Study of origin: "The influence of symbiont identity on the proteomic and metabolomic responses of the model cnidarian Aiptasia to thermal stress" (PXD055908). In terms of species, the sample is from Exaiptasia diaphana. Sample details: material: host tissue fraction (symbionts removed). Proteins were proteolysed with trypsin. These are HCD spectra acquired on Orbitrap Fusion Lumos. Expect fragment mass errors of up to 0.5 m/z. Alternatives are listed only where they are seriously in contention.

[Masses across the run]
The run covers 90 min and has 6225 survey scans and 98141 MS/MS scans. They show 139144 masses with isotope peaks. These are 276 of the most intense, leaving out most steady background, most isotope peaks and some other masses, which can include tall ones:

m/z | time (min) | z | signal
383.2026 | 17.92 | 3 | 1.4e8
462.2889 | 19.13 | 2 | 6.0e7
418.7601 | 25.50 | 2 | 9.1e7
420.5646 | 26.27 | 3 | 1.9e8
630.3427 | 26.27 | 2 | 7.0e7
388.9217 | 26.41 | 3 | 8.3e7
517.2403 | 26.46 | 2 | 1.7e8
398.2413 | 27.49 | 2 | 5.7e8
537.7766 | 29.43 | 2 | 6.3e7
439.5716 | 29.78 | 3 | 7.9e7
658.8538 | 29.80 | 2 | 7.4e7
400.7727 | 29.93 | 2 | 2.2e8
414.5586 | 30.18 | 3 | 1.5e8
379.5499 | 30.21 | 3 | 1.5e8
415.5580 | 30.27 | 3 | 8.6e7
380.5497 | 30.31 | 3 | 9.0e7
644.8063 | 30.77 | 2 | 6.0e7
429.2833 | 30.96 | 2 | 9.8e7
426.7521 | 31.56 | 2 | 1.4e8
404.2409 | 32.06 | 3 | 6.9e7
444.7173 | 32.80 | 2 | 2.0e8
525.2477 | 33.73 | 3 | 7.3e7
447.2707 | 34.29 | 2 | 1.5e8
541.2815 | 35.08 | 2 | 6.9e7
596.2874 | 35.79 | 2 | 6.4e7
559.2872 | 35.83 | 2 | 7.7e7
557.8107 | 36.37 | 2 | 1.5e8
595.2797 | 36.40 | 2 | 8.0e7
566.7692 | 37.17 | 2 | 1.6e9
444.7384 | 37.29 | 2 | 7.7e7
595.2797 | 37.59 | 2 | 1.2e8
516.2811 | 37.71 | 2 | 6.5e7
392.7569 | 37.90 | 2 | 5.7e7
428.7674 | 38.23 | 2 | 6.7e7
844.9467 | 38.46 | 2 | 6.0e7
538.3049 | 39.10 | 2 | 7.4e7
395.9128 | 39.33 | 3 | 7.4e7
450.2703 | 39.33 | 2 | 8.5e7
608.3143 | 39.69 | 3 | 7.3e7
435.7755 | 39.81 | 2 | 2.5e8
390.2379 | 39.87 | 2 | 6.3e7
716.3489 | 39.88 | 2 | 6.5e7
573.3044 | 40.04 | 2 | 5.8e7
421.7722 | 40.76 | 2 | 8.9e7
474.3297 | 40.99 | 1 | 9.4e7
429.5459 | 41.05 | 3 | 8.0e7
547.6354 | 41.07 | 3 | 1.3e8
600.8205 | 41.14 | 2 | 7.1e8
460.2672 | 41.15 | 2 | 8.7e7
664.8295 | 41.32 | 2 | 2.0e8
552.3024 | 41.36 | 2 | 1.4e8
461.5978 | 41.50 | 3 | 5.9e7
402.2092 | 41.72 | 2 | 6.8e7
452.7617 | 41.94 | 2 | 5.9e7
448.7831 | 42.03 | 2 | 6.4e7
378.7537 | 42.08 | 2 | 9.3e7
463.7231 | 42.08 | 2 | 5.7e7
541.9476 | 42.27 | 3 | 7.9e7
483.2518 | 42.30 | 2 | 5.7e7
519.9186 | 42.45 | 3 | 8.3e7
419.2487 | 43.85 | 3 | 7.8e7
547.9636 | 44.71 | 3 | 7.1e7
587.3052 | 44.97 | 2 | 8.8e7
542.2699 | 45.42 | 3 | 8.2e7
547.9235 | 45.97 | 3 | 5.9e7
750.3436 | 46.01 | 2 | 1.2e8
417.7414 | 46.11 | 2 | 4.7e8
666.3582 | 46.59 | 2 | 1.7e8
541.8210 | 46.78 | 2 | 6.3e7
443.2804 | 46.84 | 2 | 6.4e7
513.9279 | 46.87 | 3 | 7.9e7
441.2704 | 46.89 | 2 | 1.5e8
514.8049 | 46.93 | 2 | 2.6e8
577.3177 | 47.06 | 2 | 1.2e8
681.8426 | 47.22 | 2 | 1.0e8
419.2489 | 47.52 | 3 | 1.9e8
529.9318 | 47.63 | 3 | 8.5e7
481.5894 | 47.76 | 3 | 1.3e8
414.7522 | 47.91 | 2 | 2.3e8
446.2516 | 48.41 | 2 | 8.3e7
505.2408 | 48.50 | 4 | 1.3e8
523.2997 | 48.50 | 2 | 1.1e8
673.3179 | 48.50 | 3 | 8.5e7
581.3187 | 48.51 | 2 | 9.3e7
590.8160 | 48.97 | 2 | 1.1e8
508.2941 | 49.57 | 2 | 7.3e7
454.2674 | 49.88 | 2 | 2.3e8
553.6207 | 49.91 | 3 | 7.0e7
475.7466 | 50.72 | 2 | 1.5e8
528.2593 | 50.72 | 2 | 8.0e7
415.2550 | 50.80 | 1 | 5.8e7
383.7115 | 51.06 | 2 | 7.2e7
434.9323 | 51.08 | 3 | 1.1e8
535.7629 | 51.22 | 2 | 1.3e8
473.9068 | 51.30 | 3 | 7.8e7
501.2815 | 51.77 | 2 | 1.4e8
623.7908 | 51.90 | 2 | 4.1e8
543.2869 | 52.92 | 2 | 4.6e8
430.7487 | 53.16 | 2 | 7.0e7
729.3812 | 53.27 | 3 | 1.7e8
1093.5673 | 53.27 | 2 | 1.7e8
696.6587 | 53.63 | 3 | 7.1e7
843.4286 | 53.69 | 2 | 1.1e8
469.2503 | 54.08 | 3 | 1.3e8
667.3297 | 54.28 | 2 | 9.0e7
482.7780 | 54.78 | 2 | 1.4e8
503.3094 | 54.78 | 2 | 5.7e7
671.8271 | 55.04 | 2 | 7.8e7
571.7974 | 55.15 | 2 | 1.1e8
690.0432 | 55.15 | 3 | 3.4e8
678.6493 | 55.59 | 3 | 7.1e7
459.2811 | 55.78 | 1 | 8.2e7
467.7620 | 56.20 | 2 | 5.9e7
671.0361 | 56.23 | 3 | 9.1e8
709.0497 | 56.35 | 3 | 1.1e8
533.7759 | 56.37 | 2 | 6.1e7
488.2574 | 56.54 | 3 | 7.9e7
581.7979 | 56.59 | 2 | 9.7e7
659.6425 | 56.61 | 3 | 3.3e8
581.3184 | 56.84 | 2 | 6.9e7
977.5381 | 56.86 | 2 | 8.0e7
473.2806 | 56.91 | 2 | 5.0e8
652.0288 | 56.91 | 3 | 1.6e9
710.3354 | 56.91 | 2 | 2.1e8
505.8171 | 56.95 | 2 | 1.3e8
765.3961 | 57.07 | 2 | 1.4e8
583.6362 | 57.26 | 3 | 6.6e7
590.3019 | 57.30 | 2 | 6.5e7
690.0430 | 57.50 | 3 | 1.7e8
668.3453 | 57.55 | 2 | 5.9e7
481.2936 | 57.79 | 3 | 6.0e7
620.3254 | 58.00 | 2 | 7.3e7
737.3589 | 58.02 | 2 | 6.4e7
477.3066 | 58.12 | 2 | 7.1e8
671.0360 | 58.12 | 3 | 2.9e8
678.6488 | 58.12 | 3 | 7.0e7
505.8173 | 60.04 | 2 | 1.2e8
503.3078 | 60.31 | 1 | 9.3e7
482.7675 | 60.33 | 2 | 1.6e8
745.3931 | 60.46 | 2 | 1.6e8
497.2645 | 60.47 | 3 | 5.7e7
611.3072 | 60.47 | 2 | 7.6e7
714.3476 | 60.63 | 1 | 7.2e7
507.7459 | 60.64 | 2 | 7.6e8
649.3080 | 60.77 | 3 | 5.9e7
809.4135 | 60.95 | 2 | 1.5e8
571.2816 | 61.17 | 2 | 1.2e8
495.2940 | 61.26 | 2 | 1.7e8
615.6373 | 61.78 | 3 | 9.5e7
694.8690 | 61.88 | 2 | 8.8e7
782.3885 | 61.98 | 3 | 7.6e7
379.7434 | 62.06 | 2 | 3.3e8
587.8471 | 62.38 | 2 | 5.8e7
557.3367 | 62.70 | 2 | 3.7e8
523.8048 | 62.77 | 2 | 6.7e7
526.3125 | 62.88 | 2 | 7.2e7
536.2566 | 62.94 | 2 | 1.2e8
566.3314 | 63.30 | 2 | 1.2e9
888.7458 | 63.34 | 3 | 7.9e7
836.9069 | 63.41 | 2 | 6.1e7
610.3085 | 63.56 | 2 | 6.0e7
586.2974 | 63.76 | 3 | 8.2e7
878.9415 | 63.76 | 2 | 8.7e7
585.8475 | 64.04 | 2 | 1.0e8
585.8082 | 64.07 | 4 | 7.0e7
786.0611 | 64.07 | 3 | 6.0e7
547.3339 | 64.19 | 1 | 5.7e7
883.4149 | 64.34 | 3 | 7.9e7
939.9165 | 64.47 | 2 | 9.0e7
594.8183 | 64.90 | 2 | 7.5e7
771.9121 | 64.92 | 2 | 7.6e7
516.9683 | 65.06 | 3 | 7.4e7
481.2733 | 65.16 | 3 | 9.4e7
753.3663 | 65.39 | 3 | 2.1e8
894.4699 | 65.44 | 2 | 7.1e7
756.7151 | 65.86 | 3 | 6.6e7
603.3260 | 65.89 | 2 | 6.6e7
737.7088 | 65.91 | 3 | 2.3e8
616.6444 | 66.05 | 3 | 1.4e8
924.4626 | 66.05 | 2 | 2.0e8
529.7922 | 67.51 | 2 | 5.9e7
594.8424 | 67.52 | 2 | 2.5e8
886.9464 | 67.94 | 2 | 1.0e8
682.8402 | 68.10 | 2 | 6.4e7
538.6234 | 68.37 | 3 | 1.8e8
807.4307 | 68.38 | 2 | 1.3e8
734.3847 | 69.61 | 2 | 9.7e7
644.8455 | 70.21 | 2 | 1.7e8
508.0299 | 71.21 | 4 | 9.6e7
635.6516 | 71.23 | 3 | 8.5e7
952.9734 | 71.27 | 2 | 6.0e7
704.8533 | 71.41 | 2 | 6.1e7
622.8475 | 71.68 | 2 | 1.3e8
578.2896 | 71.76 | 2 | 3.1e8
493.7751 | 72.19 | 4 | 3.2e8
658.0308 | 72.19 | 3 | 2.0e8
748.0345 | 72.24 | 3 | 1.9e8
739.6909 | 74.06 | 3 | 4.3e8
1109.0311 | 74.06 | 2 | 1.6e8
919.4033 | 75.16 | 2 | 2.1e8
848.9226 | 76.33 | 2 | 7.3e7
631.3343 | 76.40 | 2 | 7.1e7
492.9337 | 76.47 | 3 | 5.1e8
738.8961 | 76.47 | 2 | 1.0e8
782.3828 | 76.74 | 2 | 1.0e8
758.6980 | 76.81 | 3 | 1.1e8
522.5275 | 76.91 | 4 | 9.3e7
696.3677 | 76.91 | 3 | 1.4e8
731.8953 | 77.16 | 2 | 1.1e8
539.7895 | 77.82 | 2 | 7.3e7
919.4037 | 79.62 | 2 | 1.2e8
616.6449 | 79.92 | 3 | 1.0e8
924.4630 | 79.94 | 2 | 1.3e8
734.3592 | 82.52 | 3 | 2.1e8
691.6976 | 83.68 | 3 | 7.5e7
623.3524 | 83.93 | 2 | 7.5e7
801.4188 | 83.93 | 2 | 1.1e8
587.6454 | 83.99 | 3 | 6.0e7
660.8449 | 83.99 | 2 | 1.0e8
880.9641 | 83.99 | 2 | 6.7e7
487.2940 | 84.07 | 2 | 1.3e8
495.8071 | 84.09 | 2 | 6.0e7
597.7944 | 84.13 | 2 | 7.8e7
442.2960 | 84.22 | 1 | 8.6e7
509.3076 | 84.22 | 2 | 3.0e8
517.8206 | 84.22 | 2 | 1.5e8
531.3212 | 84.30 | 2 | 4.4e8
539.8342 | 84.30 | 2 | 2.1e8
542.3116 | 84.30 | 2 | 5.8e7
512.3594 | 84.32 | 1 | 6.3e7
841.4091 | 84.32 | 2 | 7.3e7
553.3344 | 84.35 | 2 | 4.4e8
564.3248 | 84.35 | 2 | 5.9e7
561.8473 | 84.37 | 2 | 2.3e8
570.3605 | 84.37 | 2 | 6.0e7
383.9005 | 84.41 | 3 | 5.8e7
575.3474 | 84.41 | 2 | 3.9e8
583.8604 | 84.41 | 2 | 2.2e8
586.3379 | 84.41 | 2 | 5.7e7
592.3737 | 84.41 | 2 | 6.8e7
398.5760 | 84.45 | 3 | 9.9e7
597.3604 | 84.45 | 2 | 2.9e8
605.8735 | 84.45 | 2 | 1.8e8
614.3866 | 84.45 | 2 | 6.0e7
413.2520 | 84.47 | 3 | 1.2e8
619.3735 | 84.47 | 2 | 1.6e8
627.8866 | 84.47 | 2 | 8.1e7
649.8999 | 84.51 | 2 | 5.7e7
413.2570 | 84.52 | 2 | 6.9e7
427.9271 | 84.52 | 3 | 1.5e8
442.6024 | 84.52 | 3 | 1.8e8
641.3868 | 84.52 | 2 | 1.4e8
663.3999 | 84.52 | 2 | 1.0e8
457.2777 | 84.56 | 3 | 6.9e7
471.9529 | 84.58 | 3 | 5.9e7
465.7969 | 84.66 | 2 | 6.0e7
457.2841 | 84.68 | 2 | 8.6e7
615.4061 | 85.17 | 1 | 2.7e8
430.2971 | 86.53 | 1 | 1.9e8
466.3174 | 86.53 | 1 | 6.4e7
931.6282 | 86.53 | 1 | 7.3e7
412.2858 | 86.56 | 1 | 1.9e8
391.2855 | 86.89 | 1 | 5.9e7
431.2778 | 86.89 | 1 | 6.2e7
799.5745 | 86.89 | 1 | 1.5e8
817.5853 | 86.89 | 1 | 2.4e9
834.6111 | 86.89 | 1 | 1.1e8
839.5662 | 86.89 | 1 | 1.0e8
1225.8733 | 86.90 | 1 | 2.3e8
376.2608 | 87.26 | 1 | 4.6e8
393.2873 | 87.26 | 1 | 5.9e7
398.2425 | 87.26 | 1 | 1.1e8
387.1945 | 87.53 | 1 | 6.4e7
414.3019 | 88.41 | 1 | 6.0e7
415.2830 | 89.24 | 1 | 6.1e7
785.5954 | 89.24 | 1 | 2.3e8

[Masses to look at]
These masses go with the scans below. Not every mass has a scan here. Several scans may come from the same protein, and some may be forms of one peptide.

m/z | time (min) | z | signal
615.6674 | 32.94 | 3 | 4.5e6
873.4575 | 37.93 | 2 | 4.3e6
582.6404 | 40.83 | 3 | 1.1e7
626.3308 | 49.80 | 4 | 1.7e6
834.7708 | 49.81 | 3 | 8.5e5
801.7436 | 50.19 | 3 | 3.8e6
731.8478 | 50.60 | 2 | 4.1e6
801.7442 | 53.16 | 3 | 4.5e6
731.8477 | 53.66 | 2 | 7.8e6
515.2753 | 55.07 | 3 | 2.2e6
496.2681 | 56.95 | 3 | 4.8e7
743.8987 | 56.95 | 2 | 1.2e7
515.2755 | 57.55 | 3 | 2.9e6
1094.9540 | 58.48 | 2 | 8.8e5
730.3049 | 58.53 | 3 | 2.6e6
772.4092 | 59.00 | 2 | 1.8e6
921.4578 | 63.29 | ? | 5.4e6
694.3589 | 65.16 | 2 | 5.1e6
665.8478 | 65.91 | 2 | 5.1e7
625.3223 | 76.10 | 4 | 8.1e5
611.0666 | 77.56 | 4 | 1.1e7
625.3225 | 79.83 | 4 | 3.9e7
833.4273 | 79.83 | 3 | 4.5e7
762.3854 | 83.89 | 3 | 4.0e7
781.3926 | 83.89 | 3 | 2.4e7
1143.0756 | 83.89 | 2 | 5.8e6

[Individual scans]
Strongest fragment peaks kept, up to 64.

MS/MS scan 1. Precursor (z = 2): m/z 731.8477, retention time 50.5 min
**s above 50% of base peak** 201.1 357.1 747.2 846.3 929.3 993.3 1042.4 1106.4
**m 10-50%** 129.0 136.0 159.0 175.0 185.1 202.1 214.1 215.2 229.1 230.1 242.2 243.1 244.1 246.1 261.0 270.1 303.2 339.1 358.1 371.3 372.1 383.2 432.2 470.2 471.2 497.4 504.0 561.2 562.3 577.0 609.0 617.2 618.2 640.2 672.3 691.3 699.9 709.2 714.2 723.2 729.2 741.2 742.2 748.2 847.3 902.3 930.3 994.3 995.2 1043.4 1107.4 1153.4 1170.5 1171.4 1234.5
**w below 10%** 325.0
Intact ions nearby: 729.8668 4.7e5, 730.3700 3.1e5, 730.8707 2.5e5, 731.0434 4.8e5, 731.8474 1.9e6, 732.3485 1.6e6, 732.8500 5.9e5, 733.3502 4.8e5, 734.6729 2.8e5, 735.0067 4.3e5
ID: DLQLM[+15.9949]VE[+57.0215]EEQR (leaning); DLQLM[+15.9949]VEE[+57.0215]EQR (doubtful)
Positional isomers that this scan does not fully resolve.
What each peak is (top candidate): 175.0 is y1; 201.1 is a2; 229.1 is b2; 303.2 is y2; 339.1 is b3-H2O; 357.1 is b3; 358.1 is b3 iso1; 432.2 is y3; 470.2 is b4; 497.4 is y7++; 561.2 is y4; 562.3 is y4 iso1; 617.2 is b5; 729.2 is y5-H2O; 747.2 is y5; 748.2 is y5 iso1; 846.3 is y6; 847.3 is y6 iso1; 902.3 is b7; 993.3 is y7; 994.3 is y7 iso1; 1106.4 is y8; 1107.4 is y8 iso1; 1234.5 is y9

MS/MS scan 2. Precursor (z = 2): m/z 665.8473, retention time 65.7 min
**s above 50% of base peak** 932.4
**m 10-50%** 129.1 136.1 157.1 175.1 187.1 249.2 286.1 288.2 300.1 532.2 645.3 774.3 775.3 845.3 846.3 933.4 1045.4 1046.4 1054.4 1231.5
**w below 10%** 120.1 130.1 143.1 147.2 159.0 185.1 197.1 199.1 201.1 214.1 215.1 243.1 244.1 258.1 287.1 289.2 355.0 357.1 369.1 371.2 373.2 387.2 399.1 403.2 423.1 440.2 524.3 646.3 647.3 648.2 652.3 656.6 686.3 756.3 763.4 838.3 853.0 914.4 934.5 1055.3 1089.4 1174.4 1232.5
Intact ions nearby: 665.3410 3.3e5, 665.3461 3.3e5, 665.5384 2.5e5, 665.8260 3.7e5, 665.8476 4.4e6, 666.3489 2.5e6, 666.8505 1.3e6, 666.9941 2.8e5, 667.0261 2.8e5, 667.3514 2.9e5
ID: VGELSAELEDLR (confident)
What each peak is: 129.1 is a2; 157.1 is b2; 175.1 is y1; 258.1 is a3; 286.1 is b3; 288.2 is y2; 371.2 is a4; 399.1 is b4; 403.2 is y3; 423.1 is y7++; 532.2 is y4; 645.3 is y5; 646.3 is y5 iso1; 686.3 is b7; 756.3 is y6-H2O; 774.3 is y6; 775.3 is y6 iso1; 845.3 is y7; 846.3 is y7 iso1; 914.4 is y8-H2O; 932.4 is y8; 933.4 is y8 iso1; 1045.4 is y9; 1046.4 is y9 iso1; 1174.4 is y10; 1231.5 is y11; 1232.5 is y11 iso1

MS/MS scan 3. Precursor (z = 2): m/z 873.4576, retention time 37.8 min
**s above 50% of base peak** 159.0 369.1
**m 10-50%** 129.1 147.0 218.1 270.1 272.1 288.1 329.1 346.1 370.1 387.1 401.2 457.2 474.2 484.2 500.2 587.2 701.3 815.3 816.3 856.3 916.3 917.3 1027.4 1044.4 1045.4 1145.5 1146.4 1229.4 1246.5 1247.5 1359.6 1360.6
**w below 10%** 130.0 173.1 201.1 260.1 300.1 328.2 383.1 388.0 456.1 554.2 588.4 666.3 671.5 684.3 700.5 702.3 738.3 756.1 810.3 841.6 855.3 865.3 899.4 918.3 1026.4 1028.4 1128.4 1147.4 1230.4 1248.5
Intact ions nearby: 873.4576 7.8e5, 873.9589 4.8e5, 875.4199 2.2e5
ID: VTE[+57.0215]LTTQTNNLQQAK (leaning)
What each peak is: 129.1 is y1-H2O; 147.0 is y1; 173.1 is a2; 218.1 is y2; 328.2 is y3-H2O; 329.1 is y3-NH3; 346.1 is y3; 369.1 is b3-H2O; 370.1 is b3-H2O iso1; 387.1 is b3; 388.0 is b3 iso1; 456.1 is y4-H2O; 457.2 is y4-NH3; 474.2 is y4; 500.2 is b4; 587.2 is y5; 684.3 is b6-H2O or y6-NH3; 701.3 is y6; 815.3 is y7; 816.3 is y7 iso1; 865.3 is precursor-NH3++; 899.4 is y8-NH3; 916.3 is y8; 917.3 is y8 iso1; 1026.4 is y9-H2O; 1027.4 is b9-H2O or y9-NH3; 1044.4 is y9; 1128.4 is y10-NH3; 1145.5 is y10; 1146.4 is y10 iso1; 1246.5 is y11; 1247.5 is y11 iso1; 1359.6 is y12; 1360.6 is y12 iso1

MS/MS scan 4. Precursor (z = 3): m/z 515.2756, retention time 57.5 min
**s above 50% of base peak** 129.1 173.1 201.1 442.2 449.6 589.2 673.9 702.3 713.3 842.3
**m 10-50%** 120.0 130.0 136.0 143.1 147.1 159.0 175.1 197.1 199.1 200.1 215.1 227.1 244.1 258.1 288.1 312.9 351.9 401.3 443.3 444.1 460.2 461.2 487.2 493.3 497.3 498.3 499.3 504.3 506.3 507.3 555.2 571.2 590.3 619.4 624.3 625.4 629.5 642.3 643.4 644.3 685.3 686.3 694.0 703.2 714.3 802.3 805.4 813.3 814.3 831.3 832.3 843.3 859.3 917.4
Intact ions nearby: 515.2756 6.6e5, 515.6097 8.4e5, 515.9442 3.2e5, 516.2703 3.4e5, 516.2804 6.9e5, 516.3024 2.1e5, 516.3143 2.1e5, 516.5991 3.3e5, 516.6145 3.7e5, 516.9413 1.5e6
ID: RVGELSAELED[+57.0215]LR (leaning)
What each peak is: 129.1 is a1; 175.1 is y1; 288.1 is y2; 351.9 is y5++; 442.2 is b4; 460.2 is y3; 555.2 is b5; 571.2 is y4-H2O; 589.2 is y4; 590.3 is y4 iso1; 642.3 is b6; 643.4 is b6 iso1; 702.3 is y5; 703.2 is y5 iso1; 713.3 is b7; 714.3 is b7 iso1; 831.3 is y6; 832.3 is y6 iso1; 842.3 is b8; 843.3 is b8 iso1

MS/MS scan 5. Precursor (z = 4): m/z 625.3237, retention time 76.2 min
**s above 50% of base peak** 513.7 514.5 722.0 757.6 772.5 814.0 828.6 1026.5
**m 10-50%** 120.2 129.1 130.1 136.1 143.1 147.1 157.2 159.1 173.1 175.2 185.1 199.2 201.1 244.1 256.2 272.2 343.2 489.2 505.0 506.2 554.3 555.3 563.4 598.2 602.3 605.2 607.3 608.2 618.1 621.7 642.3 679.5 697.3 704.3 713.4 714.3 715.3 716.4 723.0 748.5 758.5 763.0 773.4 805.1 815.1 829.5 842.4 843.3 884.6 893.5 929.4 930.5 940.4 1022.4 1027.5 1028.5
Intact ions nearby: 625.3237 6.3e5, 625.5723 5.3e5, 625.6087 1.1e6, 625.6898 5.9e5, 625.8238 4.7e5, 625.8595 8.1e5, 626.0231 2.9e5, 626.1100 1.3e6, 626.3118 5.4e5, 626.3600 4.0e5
ID: RVGELSAELE[+57.0215]DLRNQLEQADR (fairly confident); RVGELSAELED[+57.0215]LRNQLEQADR (doubtful)
Positional isomers that this scan does not fully resolve.
What each peak is (top candidate): 129.1 is a1; 157.2 is b3++ or y1-H2O; 175.2 is y1; 256.2 is b2; 272.2 is y2-H2O; 489.2 is y4; 555.3 is b5; 618.1 is y5; 642.3 is b6; 679.5 is y11++; 713.4 is b7; 714.3 is b7 iso1; 748.5 is y19+++; 772.5 is y12++; 828.6 is y13++; 842.4 is b8; 843.3 is b8 iso1; 884.6 is b15++; 893.5 is y14++; 929.4 is y15++

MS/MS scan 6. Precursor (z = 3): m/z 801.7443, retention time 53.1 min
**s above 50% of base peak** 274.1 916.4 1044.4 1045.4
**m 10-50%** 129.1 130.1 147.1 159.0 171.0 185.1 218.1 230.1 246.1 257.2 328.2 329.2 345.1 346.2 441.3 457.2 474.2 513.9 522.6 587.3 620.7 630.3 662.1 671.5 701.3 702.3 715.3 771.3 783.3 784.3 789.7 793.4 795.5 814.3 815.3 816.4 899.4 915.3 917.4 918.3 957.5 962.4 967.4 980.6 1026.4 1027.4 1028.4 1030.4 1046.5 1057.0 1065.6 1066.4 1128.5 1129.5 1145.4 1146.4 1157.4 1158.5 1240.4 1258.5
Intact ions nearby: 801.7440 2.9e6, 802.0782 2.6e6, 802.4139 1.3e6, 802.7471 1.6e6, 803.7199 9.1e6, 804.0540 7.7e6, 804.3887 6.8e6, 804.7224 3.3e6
ID: SE[+57.0215]AVDRVTELTTQTNNLQQAK (leaning); [+57.0215]-SEAVDRVTELTTQTNNLQQAK (doubtful)
Positional isomers that this scan does not fully resolve.
What each peak is (top candidate): 129.1 is y1-H2O; 147.1 is y1; 218.1 is y2; 246.1 is a2; 274.1 is b2; 328.2 is y3-H2O; 345.1 is b3; 457.2 is y4-NH3; 474.2 is y4; 522.6 is b9++ or y9++; 587.3 is y5; 620.7 is b11-H2O++; 671.5 is b12-H2O++ or y12-H2O++; 701.3 is y6; 702.3 is y6 iso1; 715.3 is b6; 795.5 is y14++; 814.3 is b7; 815.3 is y7; 816.4 is y7 iso1; 899.4 is y8-NH3; 915.3 is b8; 916.4 is y8; 917.4 is y8 iso1; 980.6 is y17++; 1026.4 is b9-H2O or y9-H2O; 1027.4 is y9-NH3 or b9-NH3; 1030.4 is y18++; 1044.4 is y9 or b9; 1065.6 is y19++; 1129.5 is b20++ or a10; 1145.4 is y10; 1146.4 is y10 iso1; 1157.4 is b10; 1258.5 is b11

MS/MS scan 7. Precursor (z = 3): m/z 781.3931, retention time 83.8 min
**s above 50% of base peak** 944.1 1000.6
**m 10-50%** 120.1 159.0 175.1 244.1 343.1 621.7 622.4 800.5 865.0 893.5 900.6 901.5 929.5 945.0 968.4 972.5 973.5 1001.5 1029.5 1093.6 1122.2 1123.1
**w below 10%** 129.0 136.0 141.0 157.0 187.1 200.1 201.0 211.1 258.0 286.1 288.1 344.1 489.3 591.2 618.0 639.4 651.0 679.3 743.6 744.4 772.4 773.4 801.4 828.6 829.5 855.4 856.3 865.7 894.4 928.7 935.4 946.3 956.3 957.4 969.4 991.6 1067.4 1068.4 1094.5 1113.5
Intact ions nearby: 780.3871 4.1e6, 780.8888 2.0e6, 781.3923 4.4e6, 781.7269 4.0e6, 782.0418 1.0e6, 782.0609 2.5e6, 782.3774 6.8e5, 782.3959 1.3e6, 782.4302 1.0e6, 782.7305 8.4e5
Compared with scan 5, this peptide measures about 156.11 Da lighter. The peaks in common include that scan's y1, y4 and y11++.
ID: VGE[+57.0215]LSAELEDLRNQLEQADR (tentative); [+57.0215]-VGELSAELEDLRNQLEQADR (doubtful)
Positional isomers that this scan does not fully resolve.
What each peak is (top candidate): 129.0 is a2; 157.0 is b2; 175.1 is y1; 343.1 is b3; 489.3 is y4; 621.7 is y10++; 679.3 is y11++; 800.5 is y13++; 865.0 is y14++; 900.6 is y15++; 944.1 is y16++; 991.6 is b17++ or y17-H2O++; 1000.6 is y17++; 1093.6 is y18++; 1122.2 is y19++

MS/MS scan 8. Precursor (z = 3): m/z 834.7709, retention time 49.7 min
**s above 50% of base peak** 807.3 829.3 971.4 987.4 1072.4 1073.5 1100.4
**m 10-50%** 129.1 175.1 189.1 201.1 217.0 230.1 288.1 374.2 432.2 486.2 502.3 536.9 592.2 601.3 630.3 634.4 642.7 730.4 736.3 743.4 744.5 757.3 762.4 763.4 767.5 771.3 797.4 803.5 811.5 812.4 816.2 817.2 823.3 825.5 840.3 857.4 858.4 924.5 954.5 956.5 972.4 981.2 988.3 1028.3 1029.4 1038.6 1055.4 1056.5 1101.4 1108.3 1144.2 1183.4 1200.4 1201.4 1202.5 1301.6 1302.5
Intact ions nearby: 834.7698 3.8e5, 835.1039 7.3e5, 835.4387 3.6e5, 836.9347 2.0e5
ID: SEAVDRVTELTTQTNNLQQAKR (confident)
What each peak is: 175.1 is y1; 189.1 is a2; 217.0 is b2; 288.1 is b3; 374.2 is y3; 486.2 is y8++; 502.3 is y4; 536.9 is y9++; 592.2 is b11-H2O++; 601.3 is b11++; 630.3 is y5; 743.4 is y6; 744.5 is y6 iso1; 757.3 is b7; 823.3 is b15++ or y14++; 840.3 is b8-H2O or y7-NH3; 857.4 is y7; 954.5 is y8-NH3; 971.4 is y8; 972.4 is y8 iso1; 987.4 is b9; 988.3 is b9 iso1; 1055.4 is y9-NH3; 1056.5 is y9-NH3 iso1; 1072.4 is y9; 1073.5 is y9 iso1; 1100.4 is b10 or b20++; 1108.3 is y19++; 1183.4 is b11-H2O or y10-NH3; 1200.4 is y10; 1201.4 is b11; 1202.5 is b11 iso1; 1301.6 is y11; 1302.5 is b12

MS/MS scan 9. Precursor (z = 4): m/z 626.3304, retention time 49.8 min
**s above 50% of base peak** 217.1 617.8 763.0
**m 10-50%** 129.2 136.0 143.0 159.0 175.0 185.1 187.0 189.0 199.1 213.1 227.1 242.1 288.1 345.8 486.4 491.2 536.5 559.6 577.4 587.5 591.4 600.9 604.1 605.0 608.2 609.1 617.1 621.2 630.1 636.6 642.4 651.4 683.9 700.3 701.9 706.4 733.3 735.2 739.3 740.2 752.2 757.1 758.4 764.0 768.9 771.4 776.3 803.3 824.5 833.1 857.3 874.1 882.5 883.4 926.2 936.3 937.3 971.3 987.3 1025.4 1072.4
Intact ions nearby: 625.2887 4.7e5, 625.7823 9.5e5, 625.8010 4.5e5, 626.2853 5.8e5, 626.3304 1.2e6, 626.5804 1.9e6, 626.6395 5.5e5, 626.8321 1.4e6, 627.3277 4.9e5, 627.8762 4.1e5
The same neutral mass as scan 8, at another charge and at about the same time. Recurring here: scan 8's b3, b7, b9, y1, y5, y7, y8 and y9.
ID: SEAVDRVTELTTQTNNLQQAKR (confident)
What each peak is: 175.0 is y1; 189.0 is a2; 217.1 is b2; 288.1 is b3; 600.9 is y10++ or b11++; 630.1 is y5; 651.4 is y11++; 701.9 is y12++; 739.3 is y19+++ or b7-H2O; 757.1 is b7; 758.4 is y13++; 763.0 is y20+++; 857.3 is y7; 971.3 is y8; 987.3 is b9; 1072.4 is y9

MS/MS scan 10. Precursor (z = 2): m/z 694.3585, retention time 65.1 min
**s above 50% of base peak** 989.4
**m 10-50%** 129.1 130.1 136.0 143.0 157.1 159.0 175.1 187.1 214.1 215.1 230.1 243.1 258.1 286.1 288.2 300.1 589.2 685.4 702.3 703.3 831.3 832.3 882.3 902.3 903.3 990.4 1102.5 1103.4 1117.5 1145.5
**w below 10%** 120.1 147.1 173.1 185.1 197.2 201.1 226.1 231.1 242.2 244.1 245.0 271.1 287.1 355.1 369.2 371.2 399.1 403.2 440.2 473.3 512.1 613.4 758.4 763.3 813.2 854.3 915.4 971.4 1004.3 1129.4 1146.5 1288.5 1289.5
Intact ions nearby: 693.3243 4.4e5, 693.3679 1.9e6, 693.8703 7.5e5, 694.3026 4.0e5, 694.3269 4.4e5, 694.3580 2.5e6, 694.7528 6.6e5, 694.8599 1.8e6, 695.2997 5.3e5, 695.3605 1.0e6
Compared with scan 2, the neutral mass is about 57.02 Da heavier. Recurring here: scan 2's b3, b4, y1, y2 and y3. Shifted by that mass: scan 2's y4 to 589.2, y5 to 702.3, y6 to 831.3, y7 to 902.3, y8 to 989.4.
ID: VGELSAELE[+57.0215]DLR (leaning); VGELSAELED[+57.0215]LR (doubtful)
Positional isomers that this scan does not fully resolve.
What each peak is (top candidate): 129.1 is a2; 157.1 is b2 or y1-H2O; 175.1 is y1; 258.1 is a3; 271.1 is y2-NH3; 286.1 is b3; 288.2 is y2; 371.2 is a4; 399.1 is b4; 403.2 is y3; 589.2 is y4; 685.4 is precursor-H2O++; 702.3 is y5; 703.3 is y5 iso1; 813.2 is y6-H2O; 831.3 is y6; 832.3 is y6 iso1; 902.3 is y7; 903.3 is y7 iso1; 971.4 is y8-H2O; 989.4 is y8; 990.4 is y8 iso1; 1102.5 is y9; 1103.4 is y9 iso1; 1288.5 is y11; 1289.5 is y11 iso1

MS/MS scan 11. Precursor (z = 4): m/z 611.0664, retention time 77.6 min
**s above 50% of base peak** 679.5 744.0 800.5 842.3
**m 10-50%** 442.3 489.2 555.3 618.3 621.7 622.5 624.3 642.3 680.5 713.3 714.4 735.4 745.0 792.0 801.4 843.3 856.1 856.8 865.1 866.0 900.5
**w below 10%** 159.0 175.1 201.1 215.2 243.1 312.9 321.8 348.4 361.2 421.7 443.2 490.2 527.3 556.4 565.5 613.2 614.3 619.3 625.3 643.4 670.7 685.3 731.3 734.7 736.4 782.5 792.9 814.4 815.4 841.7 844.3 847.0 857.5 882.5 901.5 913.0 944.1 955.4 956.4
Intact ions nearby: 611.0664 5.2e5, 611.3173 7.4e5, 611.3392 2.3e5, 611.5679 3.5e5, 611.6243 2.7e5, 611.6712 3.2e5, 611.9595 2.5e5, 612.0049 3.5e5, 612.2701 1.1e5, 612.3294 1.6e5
Compared with scan 5, the neutral mass is about 57.03 Da lighter. Recurring here: that scan's b5, b6, b7, b8, y1, y4, y5 and y11++. Shifted by that mass, divided by the ion's charge: that scan's b15++ to 856.1, y12++ to 744.0, y13++ to 800.5, y14++ to 865.1, y15++ to 900.5.
ID: RVGELSAELEDLRNQLEQADR (confident)
What each peak is: 175.1 is y1; 361.2 is y3; 442.3 is b4; 443.2 is b4 iso1; 489.2 is y4; 490.2 is y4 iso1; 527.3 is a5; 555.3 is b5; 556.4 is b5 iso1; 618.3 is y5; 619.3 is y5 iso1; 621.7 is y10++; 642.3 is b6; 643.4 is b6 iso1; 679.5 is y11++; 685.3 is a7; 713.3 is b7; 731.3 is y6; 744.0 is y12++; 800.5 is y13++; 842.3 is b8; 843.3 is b8 iso1; 847.0 is b15-H2O++; 856.1 is b15++; 865.1 is y14++; 900.5 is y15++; 944.1 is y16++

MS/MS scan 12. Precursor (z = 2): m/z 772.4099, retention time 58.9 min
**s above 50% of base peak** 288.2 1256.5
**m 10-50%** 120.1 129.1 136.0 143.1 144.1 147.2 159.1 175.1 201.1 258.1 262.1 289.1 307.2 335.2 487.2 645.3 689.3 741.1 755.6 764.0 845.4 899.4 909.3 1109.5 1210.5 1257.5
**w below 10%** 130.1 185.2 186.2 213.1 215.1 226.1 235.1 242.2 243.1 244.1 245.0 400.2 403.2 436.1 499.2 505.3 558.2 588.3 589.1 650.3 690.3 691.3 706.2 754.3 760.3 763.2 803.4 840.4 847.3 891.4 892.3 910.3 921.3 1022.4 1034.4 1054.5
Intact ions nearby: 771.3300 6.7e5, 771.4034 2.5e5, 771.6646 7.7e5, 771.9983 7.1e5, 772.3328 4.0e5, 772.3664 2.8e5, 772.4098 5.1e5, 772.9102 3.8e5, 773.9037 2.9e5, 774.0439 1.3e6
ID: RVGE[+57.0215]LSAELEDLR (doubtful); [+57.0215]-RVGELSAELEDLR (doubtful)
Positional isomers that this scan does not fully resolve.
What each peak is (top candidate): 129.1 is a1; 175.1 is y1; 288.2 is y2; 403.2 is y3; 499.2 is b4; 645.3 is y5; 845.4 is y7; 899.4 is b8; 1256.5 is b11; 1257.5 is b11 iso1

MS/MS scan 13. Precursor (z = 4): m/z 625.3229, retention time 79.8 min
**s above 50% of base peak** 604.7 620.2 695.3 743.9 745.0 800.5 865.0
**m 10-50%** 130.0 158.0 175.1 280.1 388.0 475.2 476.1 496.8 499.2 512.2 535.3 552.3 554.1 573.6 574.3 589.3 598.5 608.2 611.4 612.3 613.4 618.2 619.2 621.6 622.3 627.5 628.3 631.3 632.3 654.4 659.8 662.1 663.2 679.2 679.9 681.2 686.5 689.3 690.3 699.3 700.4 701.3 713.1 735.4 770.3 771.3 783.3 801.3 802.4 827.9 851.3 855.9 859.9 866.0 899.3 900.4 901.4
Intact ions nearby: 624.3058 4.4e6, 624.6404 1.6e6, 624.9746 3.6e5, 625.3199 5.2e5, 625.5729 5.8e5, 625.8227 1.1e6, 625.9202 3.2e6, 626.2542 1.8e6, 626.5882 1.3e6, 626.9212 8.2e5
ID: RVGE[+57.0215]LSAELEDLRNQLEQADR (tentative); [+57.0215]-RVGELSAELEDLRNQLEQADR (doubtful)
Positional isomers that this scan does not fully resolve.
What each peak is (top candidate): 158.0 is y1-NH3; 175.1 is y1; 499.2 is b4; 612.3 is b5; 613.4 is b5 iso1; 618.2 is y5; 622.3 is y10++; 679.2 is y11++; 699.3 is b6; 700.4 is b6 iso1; 743.9 is y12++; 770.3 is b7; 771.3 is b7 iso1; 800.5 is y13++; 865.0 is y14++; 899.3 is b8; 900.4 is y15++

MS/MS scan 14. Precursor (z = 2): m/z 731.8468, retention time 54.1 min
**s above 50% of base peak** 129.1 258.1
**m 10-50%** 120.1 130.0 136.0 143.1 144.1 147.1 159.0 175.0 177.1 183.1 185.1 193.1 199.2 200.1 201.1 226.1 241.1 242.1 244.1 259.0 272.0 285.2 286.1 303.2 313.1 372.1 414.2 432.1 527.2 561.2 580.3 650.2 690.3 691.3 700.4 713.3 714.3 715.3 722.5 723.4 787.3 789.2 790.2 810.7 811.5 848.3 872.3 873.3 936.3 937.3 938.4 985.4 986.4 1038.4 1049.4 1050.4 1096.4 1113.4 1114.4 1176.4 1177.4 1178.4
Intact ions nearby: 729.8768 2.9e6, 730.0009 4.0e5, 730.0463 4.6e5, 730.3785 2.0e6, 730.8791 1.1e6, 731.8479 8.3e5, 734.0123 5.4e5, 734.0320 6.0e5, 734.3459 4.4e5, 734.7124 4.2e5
ID: [+57.0215]-DLQLM[+15.9949]VEEEQR (tentative); D[+57.0215]LQLM[+15.9949]VEEEQR (doubtful)
Positional isomers that this scan does not fully resolve.
What each peak is (top candidate): 175.0 is y1; 258.1 is a2; 285.2 is y2-H2O; 286.1 is b2; 303.2 is y2; 414.2 is b3; 432.1 is y3; 527.2 is b4; 561.2 is y4; 690.3 is y5; 691.3 is y5 iso1; 789.2 is y6; 790.2 is y6 iso1; 936.3 is y7; 937.3 is y7 iso1; 1049.4 is y8; 1050.4 is y8 iso1; 1177.4 is y9

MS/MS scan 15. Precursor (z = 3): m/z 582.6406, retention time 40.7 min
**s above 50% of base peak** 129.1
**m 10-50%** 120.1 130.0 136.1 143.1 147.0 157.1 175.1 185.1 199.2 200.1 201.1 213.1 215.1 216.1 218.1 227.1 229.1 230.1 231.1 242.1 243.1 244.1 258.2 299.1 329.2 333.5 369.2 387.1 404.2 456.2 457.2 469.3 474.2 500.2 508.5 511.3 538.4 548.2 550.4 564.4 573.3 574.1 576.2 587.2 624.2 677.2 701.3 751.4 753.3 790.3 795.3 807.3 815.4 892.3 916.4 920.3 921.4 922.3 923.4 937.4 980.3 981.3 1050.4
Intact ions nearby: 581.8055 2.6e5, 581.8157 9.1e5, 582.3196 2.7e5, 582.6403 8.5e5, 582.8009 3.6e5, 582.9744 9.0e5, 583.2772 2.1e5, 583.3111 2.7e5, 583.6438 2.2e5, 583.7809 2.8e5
ID: [+57.0215]-VTELTTQTNNLQQAK (leaning); VTE[+57.0215]LTTQTNNLQQAK (doubtful)
Positional isomers that this scan does not fully resolve.
What each peak is (top candidate): 129.1 is a1 or y1-H2O; 147.0 is y1; 157.1 is b1; 200.1 is y2-H2O; 201.1 is y2-NH3; 218.1 is y2; 258.2 is b2; 329.2 is y3-NH3; 369.2 is b3-H2O; 387.1 is b3; 456.2 is y4-H2O; 457.2 is y4-NH3 or b8-H2O++; 474.2 is y4; 500.2 is b4; 573.3 is y10++ or a5; 587.2 is y5; 701.3 is y6 or b12++; 795.3 is y14++; 815.4 is y7; 916.4 is y8

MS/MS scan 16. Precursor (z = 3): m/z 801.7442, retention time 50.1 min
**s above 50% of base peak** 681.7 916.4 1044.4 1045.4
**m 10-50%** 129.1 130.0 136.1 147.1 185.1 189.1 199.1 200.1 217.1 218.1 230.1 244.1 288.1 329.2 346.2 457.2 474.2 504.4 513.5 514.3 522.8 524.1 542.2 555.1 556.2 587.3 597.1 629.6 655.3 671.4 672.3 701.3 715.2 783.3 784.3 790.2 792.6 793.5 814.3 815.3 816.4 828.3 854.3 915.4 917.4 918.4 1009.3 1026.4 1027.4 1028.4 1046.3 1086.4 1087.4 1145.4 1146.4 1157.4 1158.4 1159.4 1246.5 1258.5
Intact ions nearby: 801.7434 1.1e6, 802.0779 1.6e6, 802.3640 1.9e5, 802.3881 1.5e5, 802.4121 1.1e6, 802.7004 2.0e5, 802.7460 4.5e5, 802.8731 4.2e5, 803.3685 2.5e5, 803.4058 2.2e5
ID: SEAVD[+57.0215]RVTELTTQTNNLQQAK (leaning)
What each peak is: 129.1 is y1-H2O; 147.1 is y1; 189.1 is a2; 217.1 is b2; 288.1 is b3; 329.2 is y3-NH3; 346.2 is y3; 457.2 is y4-NH3; 474.2 is y4; 522.8 is b9++ or y9++; 587.3 is y5; 629.6 is b11++; 671.4 is b12-H2O++ or y12-H2O++; 701.3 is y6; 715.2 is b6; 814.3 is b7; 815.3 is y7; 816.4 is y7 iso1; 915.4 is b8; 916.4 is y8; 917.4 is y8 iso1; 1009.3 is y17++; 1026.4 is b9-H2O or y9-H2O; 1027.4 is b9-NH3 or y9-NH3; 1044.4 is y9 or b9; 1145.4 is y10; 1146.4 is y10 iso1; 1157.4 is b10; 1246.5 is y11; 1258.5 is b11

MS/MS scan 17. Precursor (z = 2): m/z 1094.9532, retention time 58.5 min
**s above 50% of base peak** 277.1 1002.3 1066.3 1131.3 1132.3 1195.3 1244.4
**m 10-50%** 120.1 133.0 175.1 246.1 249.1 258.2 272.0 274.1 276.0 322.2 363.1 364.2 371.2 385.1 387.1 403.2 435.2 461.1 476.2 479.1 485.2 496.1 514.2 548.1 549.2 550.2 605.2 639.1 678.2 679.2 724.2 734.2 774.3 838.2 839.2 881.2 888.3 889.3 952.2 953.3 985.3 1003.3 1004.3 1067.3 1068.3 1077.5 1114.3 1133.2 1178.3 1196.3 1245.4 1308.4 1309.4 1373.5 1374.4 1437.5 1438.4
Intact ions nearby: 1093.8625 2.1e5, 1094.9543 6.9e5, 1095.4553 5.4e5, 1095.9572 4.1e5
ID: FESDC[+57.0215]IELENNC[+57.0215]ENLM[+15.9949]R (confident)
What each peak is: 175.1 is y1; 249.1 is a2; 277.1 is b2; 322.2 is y2; 435.2 is y3; 461.1 is b4-H2O; 479.1 is b4; 549.2 is y4; 639.1 is b5; 678.2 is y5; 724.2 is a6; 734.2 is b6-H2O; 838.2 is y6; 839.2 is y6 iso1; 881.2 is b7; 952.2 is y7; 953.3 is y7 iso1; 1066.3 is y8; 1067.3 is y8 iso1; 1178.3 is y9-NH3; 1195.3 is y9; 1196.3 is y9 iso1; 1308.4 is y10; 1309.4 is y10 iso1; 1437.5 is y11; 1438.4 is y11 iso1

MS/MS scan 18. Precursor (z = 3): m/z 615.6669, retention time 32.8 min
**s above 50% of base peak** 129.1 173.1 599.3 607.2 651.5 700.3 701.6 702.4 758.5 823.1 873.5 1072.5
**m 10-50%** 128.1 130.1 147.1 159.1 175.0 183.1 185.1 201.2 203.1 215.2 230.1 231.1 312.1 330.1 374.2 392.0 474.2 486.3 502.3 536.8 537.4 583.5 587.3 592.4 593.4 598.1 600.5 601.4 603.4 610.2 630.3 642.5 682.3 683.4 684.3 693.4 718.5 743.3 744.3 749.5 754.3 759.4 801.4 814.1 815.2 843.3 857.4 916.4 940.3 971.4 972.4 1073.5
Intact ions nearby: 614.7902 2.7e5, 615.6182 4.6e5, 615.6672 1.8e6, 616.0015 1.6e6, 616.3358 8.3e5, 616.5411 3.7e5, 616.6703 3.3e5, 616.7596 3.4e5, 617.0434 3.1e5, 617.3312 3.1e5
Compared with scan 8, the neutral mass is about 657.31 Da lighter. Recurring here: that scan's y4, y5, y6, y7, y8, y8++, y9 and y9++. Shifted by that mass: scan 8's b9 to 330.1 (b3 here).
ID: VTELTTQTNNLQQAKR (confident)
What each peak is: 173.1 is a2; 175.0 is y1; 201.2 is b2; 330.1 is b3; 374.2 is y3; 486.3 is y8++; 502.3 is y4; 536.8 is y9++; 599.3 is b11-H2O++; 630.3 is y5; 642.5 is y11-H2O++; 651.5 is y11++; 743.3 is y6; 749.5 is y13-H2O++; 758.5 is y13++; 823.1 is y14++; 857.4 is y7; 873.5 is y15++; 971.4 is y8; 972.4 is y8 iso1; 1072.5 is y9; 1073.5 is y9 iso1

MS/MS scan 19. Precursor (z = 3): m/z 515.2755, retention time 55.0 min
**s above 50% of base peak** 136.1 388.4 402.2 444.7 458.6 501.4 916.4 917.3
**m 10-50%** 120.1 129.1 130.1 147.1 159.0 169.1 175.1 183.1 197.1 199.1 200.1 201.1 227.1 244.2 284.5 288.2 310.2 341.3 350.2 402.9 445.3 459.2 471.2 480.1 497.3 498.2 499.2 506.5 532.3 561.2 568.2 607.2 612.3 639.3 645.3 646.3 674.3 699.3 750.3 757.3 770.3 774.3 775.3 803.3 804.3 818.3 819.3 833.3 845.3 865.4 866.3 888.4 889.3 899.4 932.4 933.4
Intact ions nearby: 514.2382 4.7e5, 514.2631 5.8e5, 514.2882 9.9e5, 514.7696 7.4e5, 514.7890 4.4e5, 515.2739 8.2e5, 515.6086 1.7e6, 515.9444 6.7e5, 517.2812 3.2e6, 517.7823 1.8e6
ID: RVGE[+57.0215]LSAELEDLR (tentative); [+57.0215]-RVGELSAELEDLR (doubtful)
Positional isomers that this scan does not fully resolve.
What each peak is (top candidate): 129.1 is a1; 175.1 is y1; 288.2 is y2; 341.3 is b6-H2O++; 350.2 is b6++; 471.2 is a4; 499.2 is b4; 532.3 is y4; 612.3 is b5; 645.3 is y5; 646.3 is y5 iso1; 699.3 is b6; 757.3 is y6-NH3; 774.3 is y6; 845.3 is y7; 899.4 is b8; 932.4 is y8; 933.4 is y8 iso1

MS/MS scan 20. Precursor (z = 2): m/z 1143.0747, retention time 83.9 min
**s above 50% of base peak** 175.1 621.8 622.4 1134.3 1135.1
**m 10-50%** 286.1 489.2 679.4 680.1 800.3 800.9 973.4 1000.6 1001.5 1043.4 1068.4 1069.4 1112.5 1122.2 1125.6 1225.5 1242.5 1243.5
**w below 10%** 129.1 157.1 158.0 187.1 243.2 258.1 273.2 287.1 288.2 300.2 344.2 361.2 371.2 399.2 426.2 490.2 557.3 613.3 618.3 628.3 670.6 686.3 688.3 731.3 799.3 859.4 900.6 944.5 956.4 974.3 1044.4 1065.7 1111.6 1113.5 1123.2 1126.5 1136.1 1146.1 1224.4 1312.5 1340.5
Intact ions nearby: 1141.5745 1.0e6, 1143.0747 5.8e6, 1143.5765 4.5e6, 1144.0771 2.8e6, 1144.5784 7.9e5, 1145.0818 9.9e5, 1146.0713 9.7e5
Relative to scan 11, the neutral mass is about 156.10 Da lighter. Shared peaks include that scan's y3, y4, y5, y6, y10++, y11++, y13++ and y15++. Moved by the same mass: scan 11's b4 to 286.1 (b3 here), b5 to 399.2 (b4 here), b7 to 557.3 (b6 here), b8 to 686.3 (b7 here).
ID: VGELSAELEDLRNQLEQADR (confident)
What each peak is: 129.1 is a2; 157.1 is b2; 175.1 is y1; 258.1 is a3; 273.2 is y2-NH3; 286.1 is b3; 344.2 is y3-NH3; 361.2 is y3; 371.2 is a4; 399.2 is b4; 489.2 is y4; 490.2 is y4 iso1; 557.3 is b6; 618.3 is y5; 621.8 is y10++; 679.4 is y11++; 686.3 is b7; 731.3 is y6; 799.3 is b8; 800.3 is y13++; 859.4 is y7; 900.6 is y15++; 956.4 is y8-NH3; 973.4 is y8; 974.3 is y8 iso1; 1000.6 is y17++; 1043.4 is b10; 1044.4 is b10 iso1; 1111.6 is y9-H2O; 1112.5 is y9-NH3; 1113.5 is y9-NH3 iso1; 1134.3 is precursor-H2O++; 1225.5 is y10-NH3; 1242.5 is y10; 1243.5 is y10 iso1

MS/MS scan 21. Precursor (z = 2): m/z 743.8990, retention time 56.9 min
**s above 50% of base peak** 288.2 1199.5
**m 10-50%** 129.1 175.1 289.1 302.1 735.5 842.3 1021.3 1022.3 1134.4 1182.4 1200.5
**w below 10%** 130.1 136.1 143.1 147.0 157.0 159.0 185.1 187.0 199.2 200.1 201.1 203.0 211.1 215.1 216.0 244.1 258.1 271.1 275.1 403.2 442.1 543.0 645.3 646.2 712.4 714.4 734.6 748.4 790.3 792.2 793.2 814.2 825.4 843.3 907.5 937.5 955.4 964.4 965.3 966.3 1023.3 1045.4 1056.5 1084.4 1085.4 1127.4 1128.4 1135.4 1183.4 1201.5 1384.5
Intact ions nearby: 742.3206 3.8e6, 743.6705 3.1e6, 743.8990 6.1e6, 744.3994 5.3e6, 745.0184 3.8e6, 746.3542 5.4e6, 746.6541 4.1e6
Against scan 2, this peptide measures about 156.10 Da heavier. The peaks in common include scan 2's y1, y2, y3, y5 and y9. Shifted by that mass: that scan's b3 to 442.1 (b4 here), b7 to 842.3 (b8 here).
ID: RVGELSAELEDLR (confident)
What each peak is: 129.1 is a1; 157.0 is y1-H2O; 175.1 is y1; 271.1 is y2-NH3; 288.2 is y2; 403.2 is y3; 442.1 is b4; 645.3 is y5; 825.4 is b8-NH3; 842.3 is b8; 843.3 is b8 iso1; 937.5 is b9-H2O; 955.4 is b9; 1045.4 is y9; 1056.5 is a10; 1084.4 is b10; 1085.4 is b10 iso1; 1182.4 is b11-NH3; 1183.4 is b11-NH3 iso1; 1199.5 is b11; 1200.5 is b11 iso1

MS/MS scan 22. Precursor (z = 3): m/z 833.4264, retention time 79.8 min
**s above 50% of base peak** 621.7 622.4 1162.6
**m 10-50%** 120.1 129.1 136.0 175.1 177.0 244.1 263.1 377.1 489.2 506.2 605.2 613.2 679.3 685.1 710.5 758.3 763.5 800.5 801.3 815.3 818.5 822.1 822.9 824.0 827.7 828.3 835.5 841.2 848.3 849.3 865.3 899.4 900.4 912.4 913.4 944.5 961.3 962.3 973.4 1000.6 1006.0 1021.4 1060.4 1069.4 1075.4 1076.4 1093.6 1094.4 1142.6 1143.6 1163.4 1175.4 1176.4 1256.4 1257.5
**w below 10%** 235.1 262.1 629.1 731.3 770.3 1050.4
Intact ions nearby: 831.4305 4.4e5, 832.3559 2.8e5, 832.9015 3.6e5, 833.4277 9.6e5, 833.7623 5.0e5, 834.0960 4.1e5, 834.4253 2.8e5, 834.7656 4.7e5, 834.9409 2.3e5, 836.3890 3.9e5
ID: RVGE[+57.0215]LSAELEDLRNQLEQADR (tentative); [+57.0215]-RVGELSAELEDLRNQLEQADR (doubtful)
Positional isomers that this scan does not fully resolve.
What each peak is (top candidate): 129.1 is a1 or b2++; 175.1 is y1; 489.2 is y4; 621.7 is y10++; 629.1 is b11++; 679.3 is y11++; 731.3 is y6; 763.5 is b13++; 770.3 is b7; 800.5 is y13++; 827.7 is precursor-H2O+++; 865.3 is y14++; 899.4 is b8; 944.5 is y16++; 973.4 is y8; 1000.6 is y17++; 1069.4 is b18++; 1093.6 is y18++; 1162.6 is b20++; 1256.4 is b11; 1257.5 is b11 iso1

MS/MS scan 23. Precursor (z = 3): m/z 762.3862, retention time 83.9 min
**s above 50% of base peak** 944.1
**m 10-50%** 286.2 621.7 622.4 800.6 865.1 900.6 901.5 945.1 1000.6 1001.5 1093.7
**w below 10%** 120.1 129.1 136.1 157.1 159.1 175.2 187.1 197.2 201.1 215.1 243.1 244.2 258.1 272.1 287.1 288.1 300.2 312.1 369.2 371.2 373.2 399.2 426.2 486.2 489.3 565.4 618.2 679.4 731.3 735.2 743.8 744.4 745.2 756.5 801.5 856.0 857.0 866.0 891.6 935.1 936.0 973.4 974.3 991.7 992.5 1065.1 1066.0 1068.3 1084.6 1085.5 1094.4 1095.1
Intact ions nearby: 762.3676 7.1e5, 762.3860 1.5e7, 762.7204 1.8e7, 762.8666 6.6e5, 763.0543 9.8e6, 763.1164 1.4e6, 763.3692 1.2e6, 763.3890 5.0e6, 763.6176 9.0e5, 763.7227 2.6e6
Same neutral mass as scan 20, at another charge and at about the same time. The peaks in common include scan 20's y1, y4, y8, y10++, y11++, y13++, y15++ and y17++.
ID: VGELSAELEDLRNQLEQADR (confident)
What each peak is: 129.1 is a2; 157.1 is b2; 175.2 is y1; 258.1 is a3; 286.2 is b3; 371.2 is a4; 399.2 is b4; 489.3 is y4; 565.4 is y9++; 621.7 is y10++; 679.4 is y11++; 743.8 is y12++; 800.6 is y13++; 856.0 is y14-H2O++; 865.1 is y14++; 900.6 is y15++; 935.1 is y16-H2O++; 944.1 is y16++; 973.4 is y8; 974.3 is y8 iso1; 991.7 is y17-H2O++; 1000.6 is y17++; 1065.1 is y18++; 1084.6 is y19-H2O++; 1093.7 is y19++

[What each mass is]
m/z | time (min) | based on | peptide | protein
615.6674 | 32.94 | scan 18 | VTELTTQTNNLQQAKR | Myosin heavy chain (A0A913XA98)
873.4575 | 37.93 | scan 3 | VTE[+57.0215]LTTQTNNLQQAK (uncertain) | Myosin heavy chain (A0A913XA98), if the peptide is right
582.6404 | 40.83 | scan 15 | [+57.0215]-VTELTTQTNNLQQAK (site uncertain) | Myosin heavy chain (A0A913XA98)
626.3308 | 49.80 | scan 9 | SEAVDRVTELTTQTNNLQQAKR | Myosin heavy chain (A0A913XA98)
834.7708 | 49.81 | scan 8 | SEAVDRVTELTTQTNNLQQAKR | Myosin heavy chain (A0A913XA98)
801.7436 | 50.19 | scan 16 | SEAVD[+57.0215]RVTELTTQTNNLQQAK (uncertain) | Myosin heavy chain (A0A913XA98), if the peptide is right
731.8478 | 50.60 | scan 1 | DLQLM[+15.9949]VE[+57.0215]EEQR (uncertain) | Myosin heavy chain (A0A913XA98), if the peptide is right
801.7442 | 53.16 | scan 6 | SE[+57.0215]AVDRVTELTTQTNNLQQAK (uncertain) | Myosin heavy chain (A0A913XA98), if the peptide is right
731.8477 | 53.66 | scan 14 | [+57.0215]-DLQLM[+15.9949]VEEEQR (only a guess) | Myosin heavy chain (A0A913XA98), if the peptide is right
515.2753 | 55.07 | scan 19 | RVGE[+57.0215]LSAELEDLR (only a guess) | Myosin heavy chain (A0A913XA98), if the peptide is right
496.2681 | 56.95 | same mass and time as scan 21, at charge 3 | RVGELSAELEDLR | Myosin heavy chain (A0A913XA98)
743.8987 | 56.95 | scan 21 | RVGELSAELEDLR | Myosin heavy chain (A0A913XA98)
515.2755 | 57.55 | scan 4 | RVGELSAELED[+57.0215]LR (uncertain) | Myosin heavy chain (A0A913XA98), if the peptide is right
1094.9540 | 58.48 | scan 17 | FESDC[+57.0215]IELENNC[+57.0215]ENLM[+15.9949]R | Myosin heavy chain (A0A913XA98)
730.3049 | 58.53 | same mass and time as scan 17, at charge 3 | FESDC[+57.0215]IELENNC[+57.0215]ENLM[+15.9949]R | Myosin heavy chain (A0A913XA98)
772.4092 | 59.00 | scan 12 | RVGE[+57.0215]LSAELEDLR (only a guess) | Myosin heavy chain (A0A913XA98), if the peptide is right
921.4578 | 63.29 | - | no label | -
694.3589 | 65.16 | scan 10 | VGELSAELE[+57.0215]DLR (uncertain) | Myosin heavy chain (A0A913XA98), if the peptide is right
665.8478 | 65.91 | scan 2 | VGELSAELEDLR | Myosin heavy chain (A0A913XA98)
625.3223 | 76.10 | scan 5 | RVGELSAELE[+57.0215]DLRNQLEQADR (site uncertain) | Myosin heavy chain (A0A913XA98)
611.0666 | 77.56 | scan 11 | RVGELSAELEDLRNQLEQADR | Myosin heavy chain (A0A913XA98)
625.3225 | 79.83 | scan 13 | RVGE[+57.0215]LSAELEDLRNQLEQADR (only a guess) | Myosin heavy chain (A0A913XA98), if the peptide is right
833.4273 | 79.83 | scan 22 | RVGE[+57.0215]LSAELEDLRNQLEQADR (only a guess) | Myosin heavy chain (A0A913XA98), if the peptide is right
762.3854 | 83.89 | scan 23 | VGELSAELEDLRNQLEQADR | Myosin heavy chain (A0A913XA98)
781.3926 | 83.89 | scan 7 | VGE[+57.0215]LSAELEDLRNQLEQADR (uncertain) | Myosin heavy chain (A0A913XA98), if the peptide is right
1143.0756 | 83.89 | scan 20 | VGELSAELEDLRNQLEQADR | Myosin heavy chain (A0A913XA98)

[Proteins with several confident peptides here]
- Scans 2, 5, 8, 9, 11, 15, 17, 18, 20, 21 and 23: 8 peptides of Myosin heavy chain (A0A913XA98). These scans cover residues 1604-1620, 1663-1683 and 1693-1714 of its 1944 residues. Scans 1, 3, 4, 6, 7, 10, 12, 13, 14, 16, 19 and 22 may belong here too.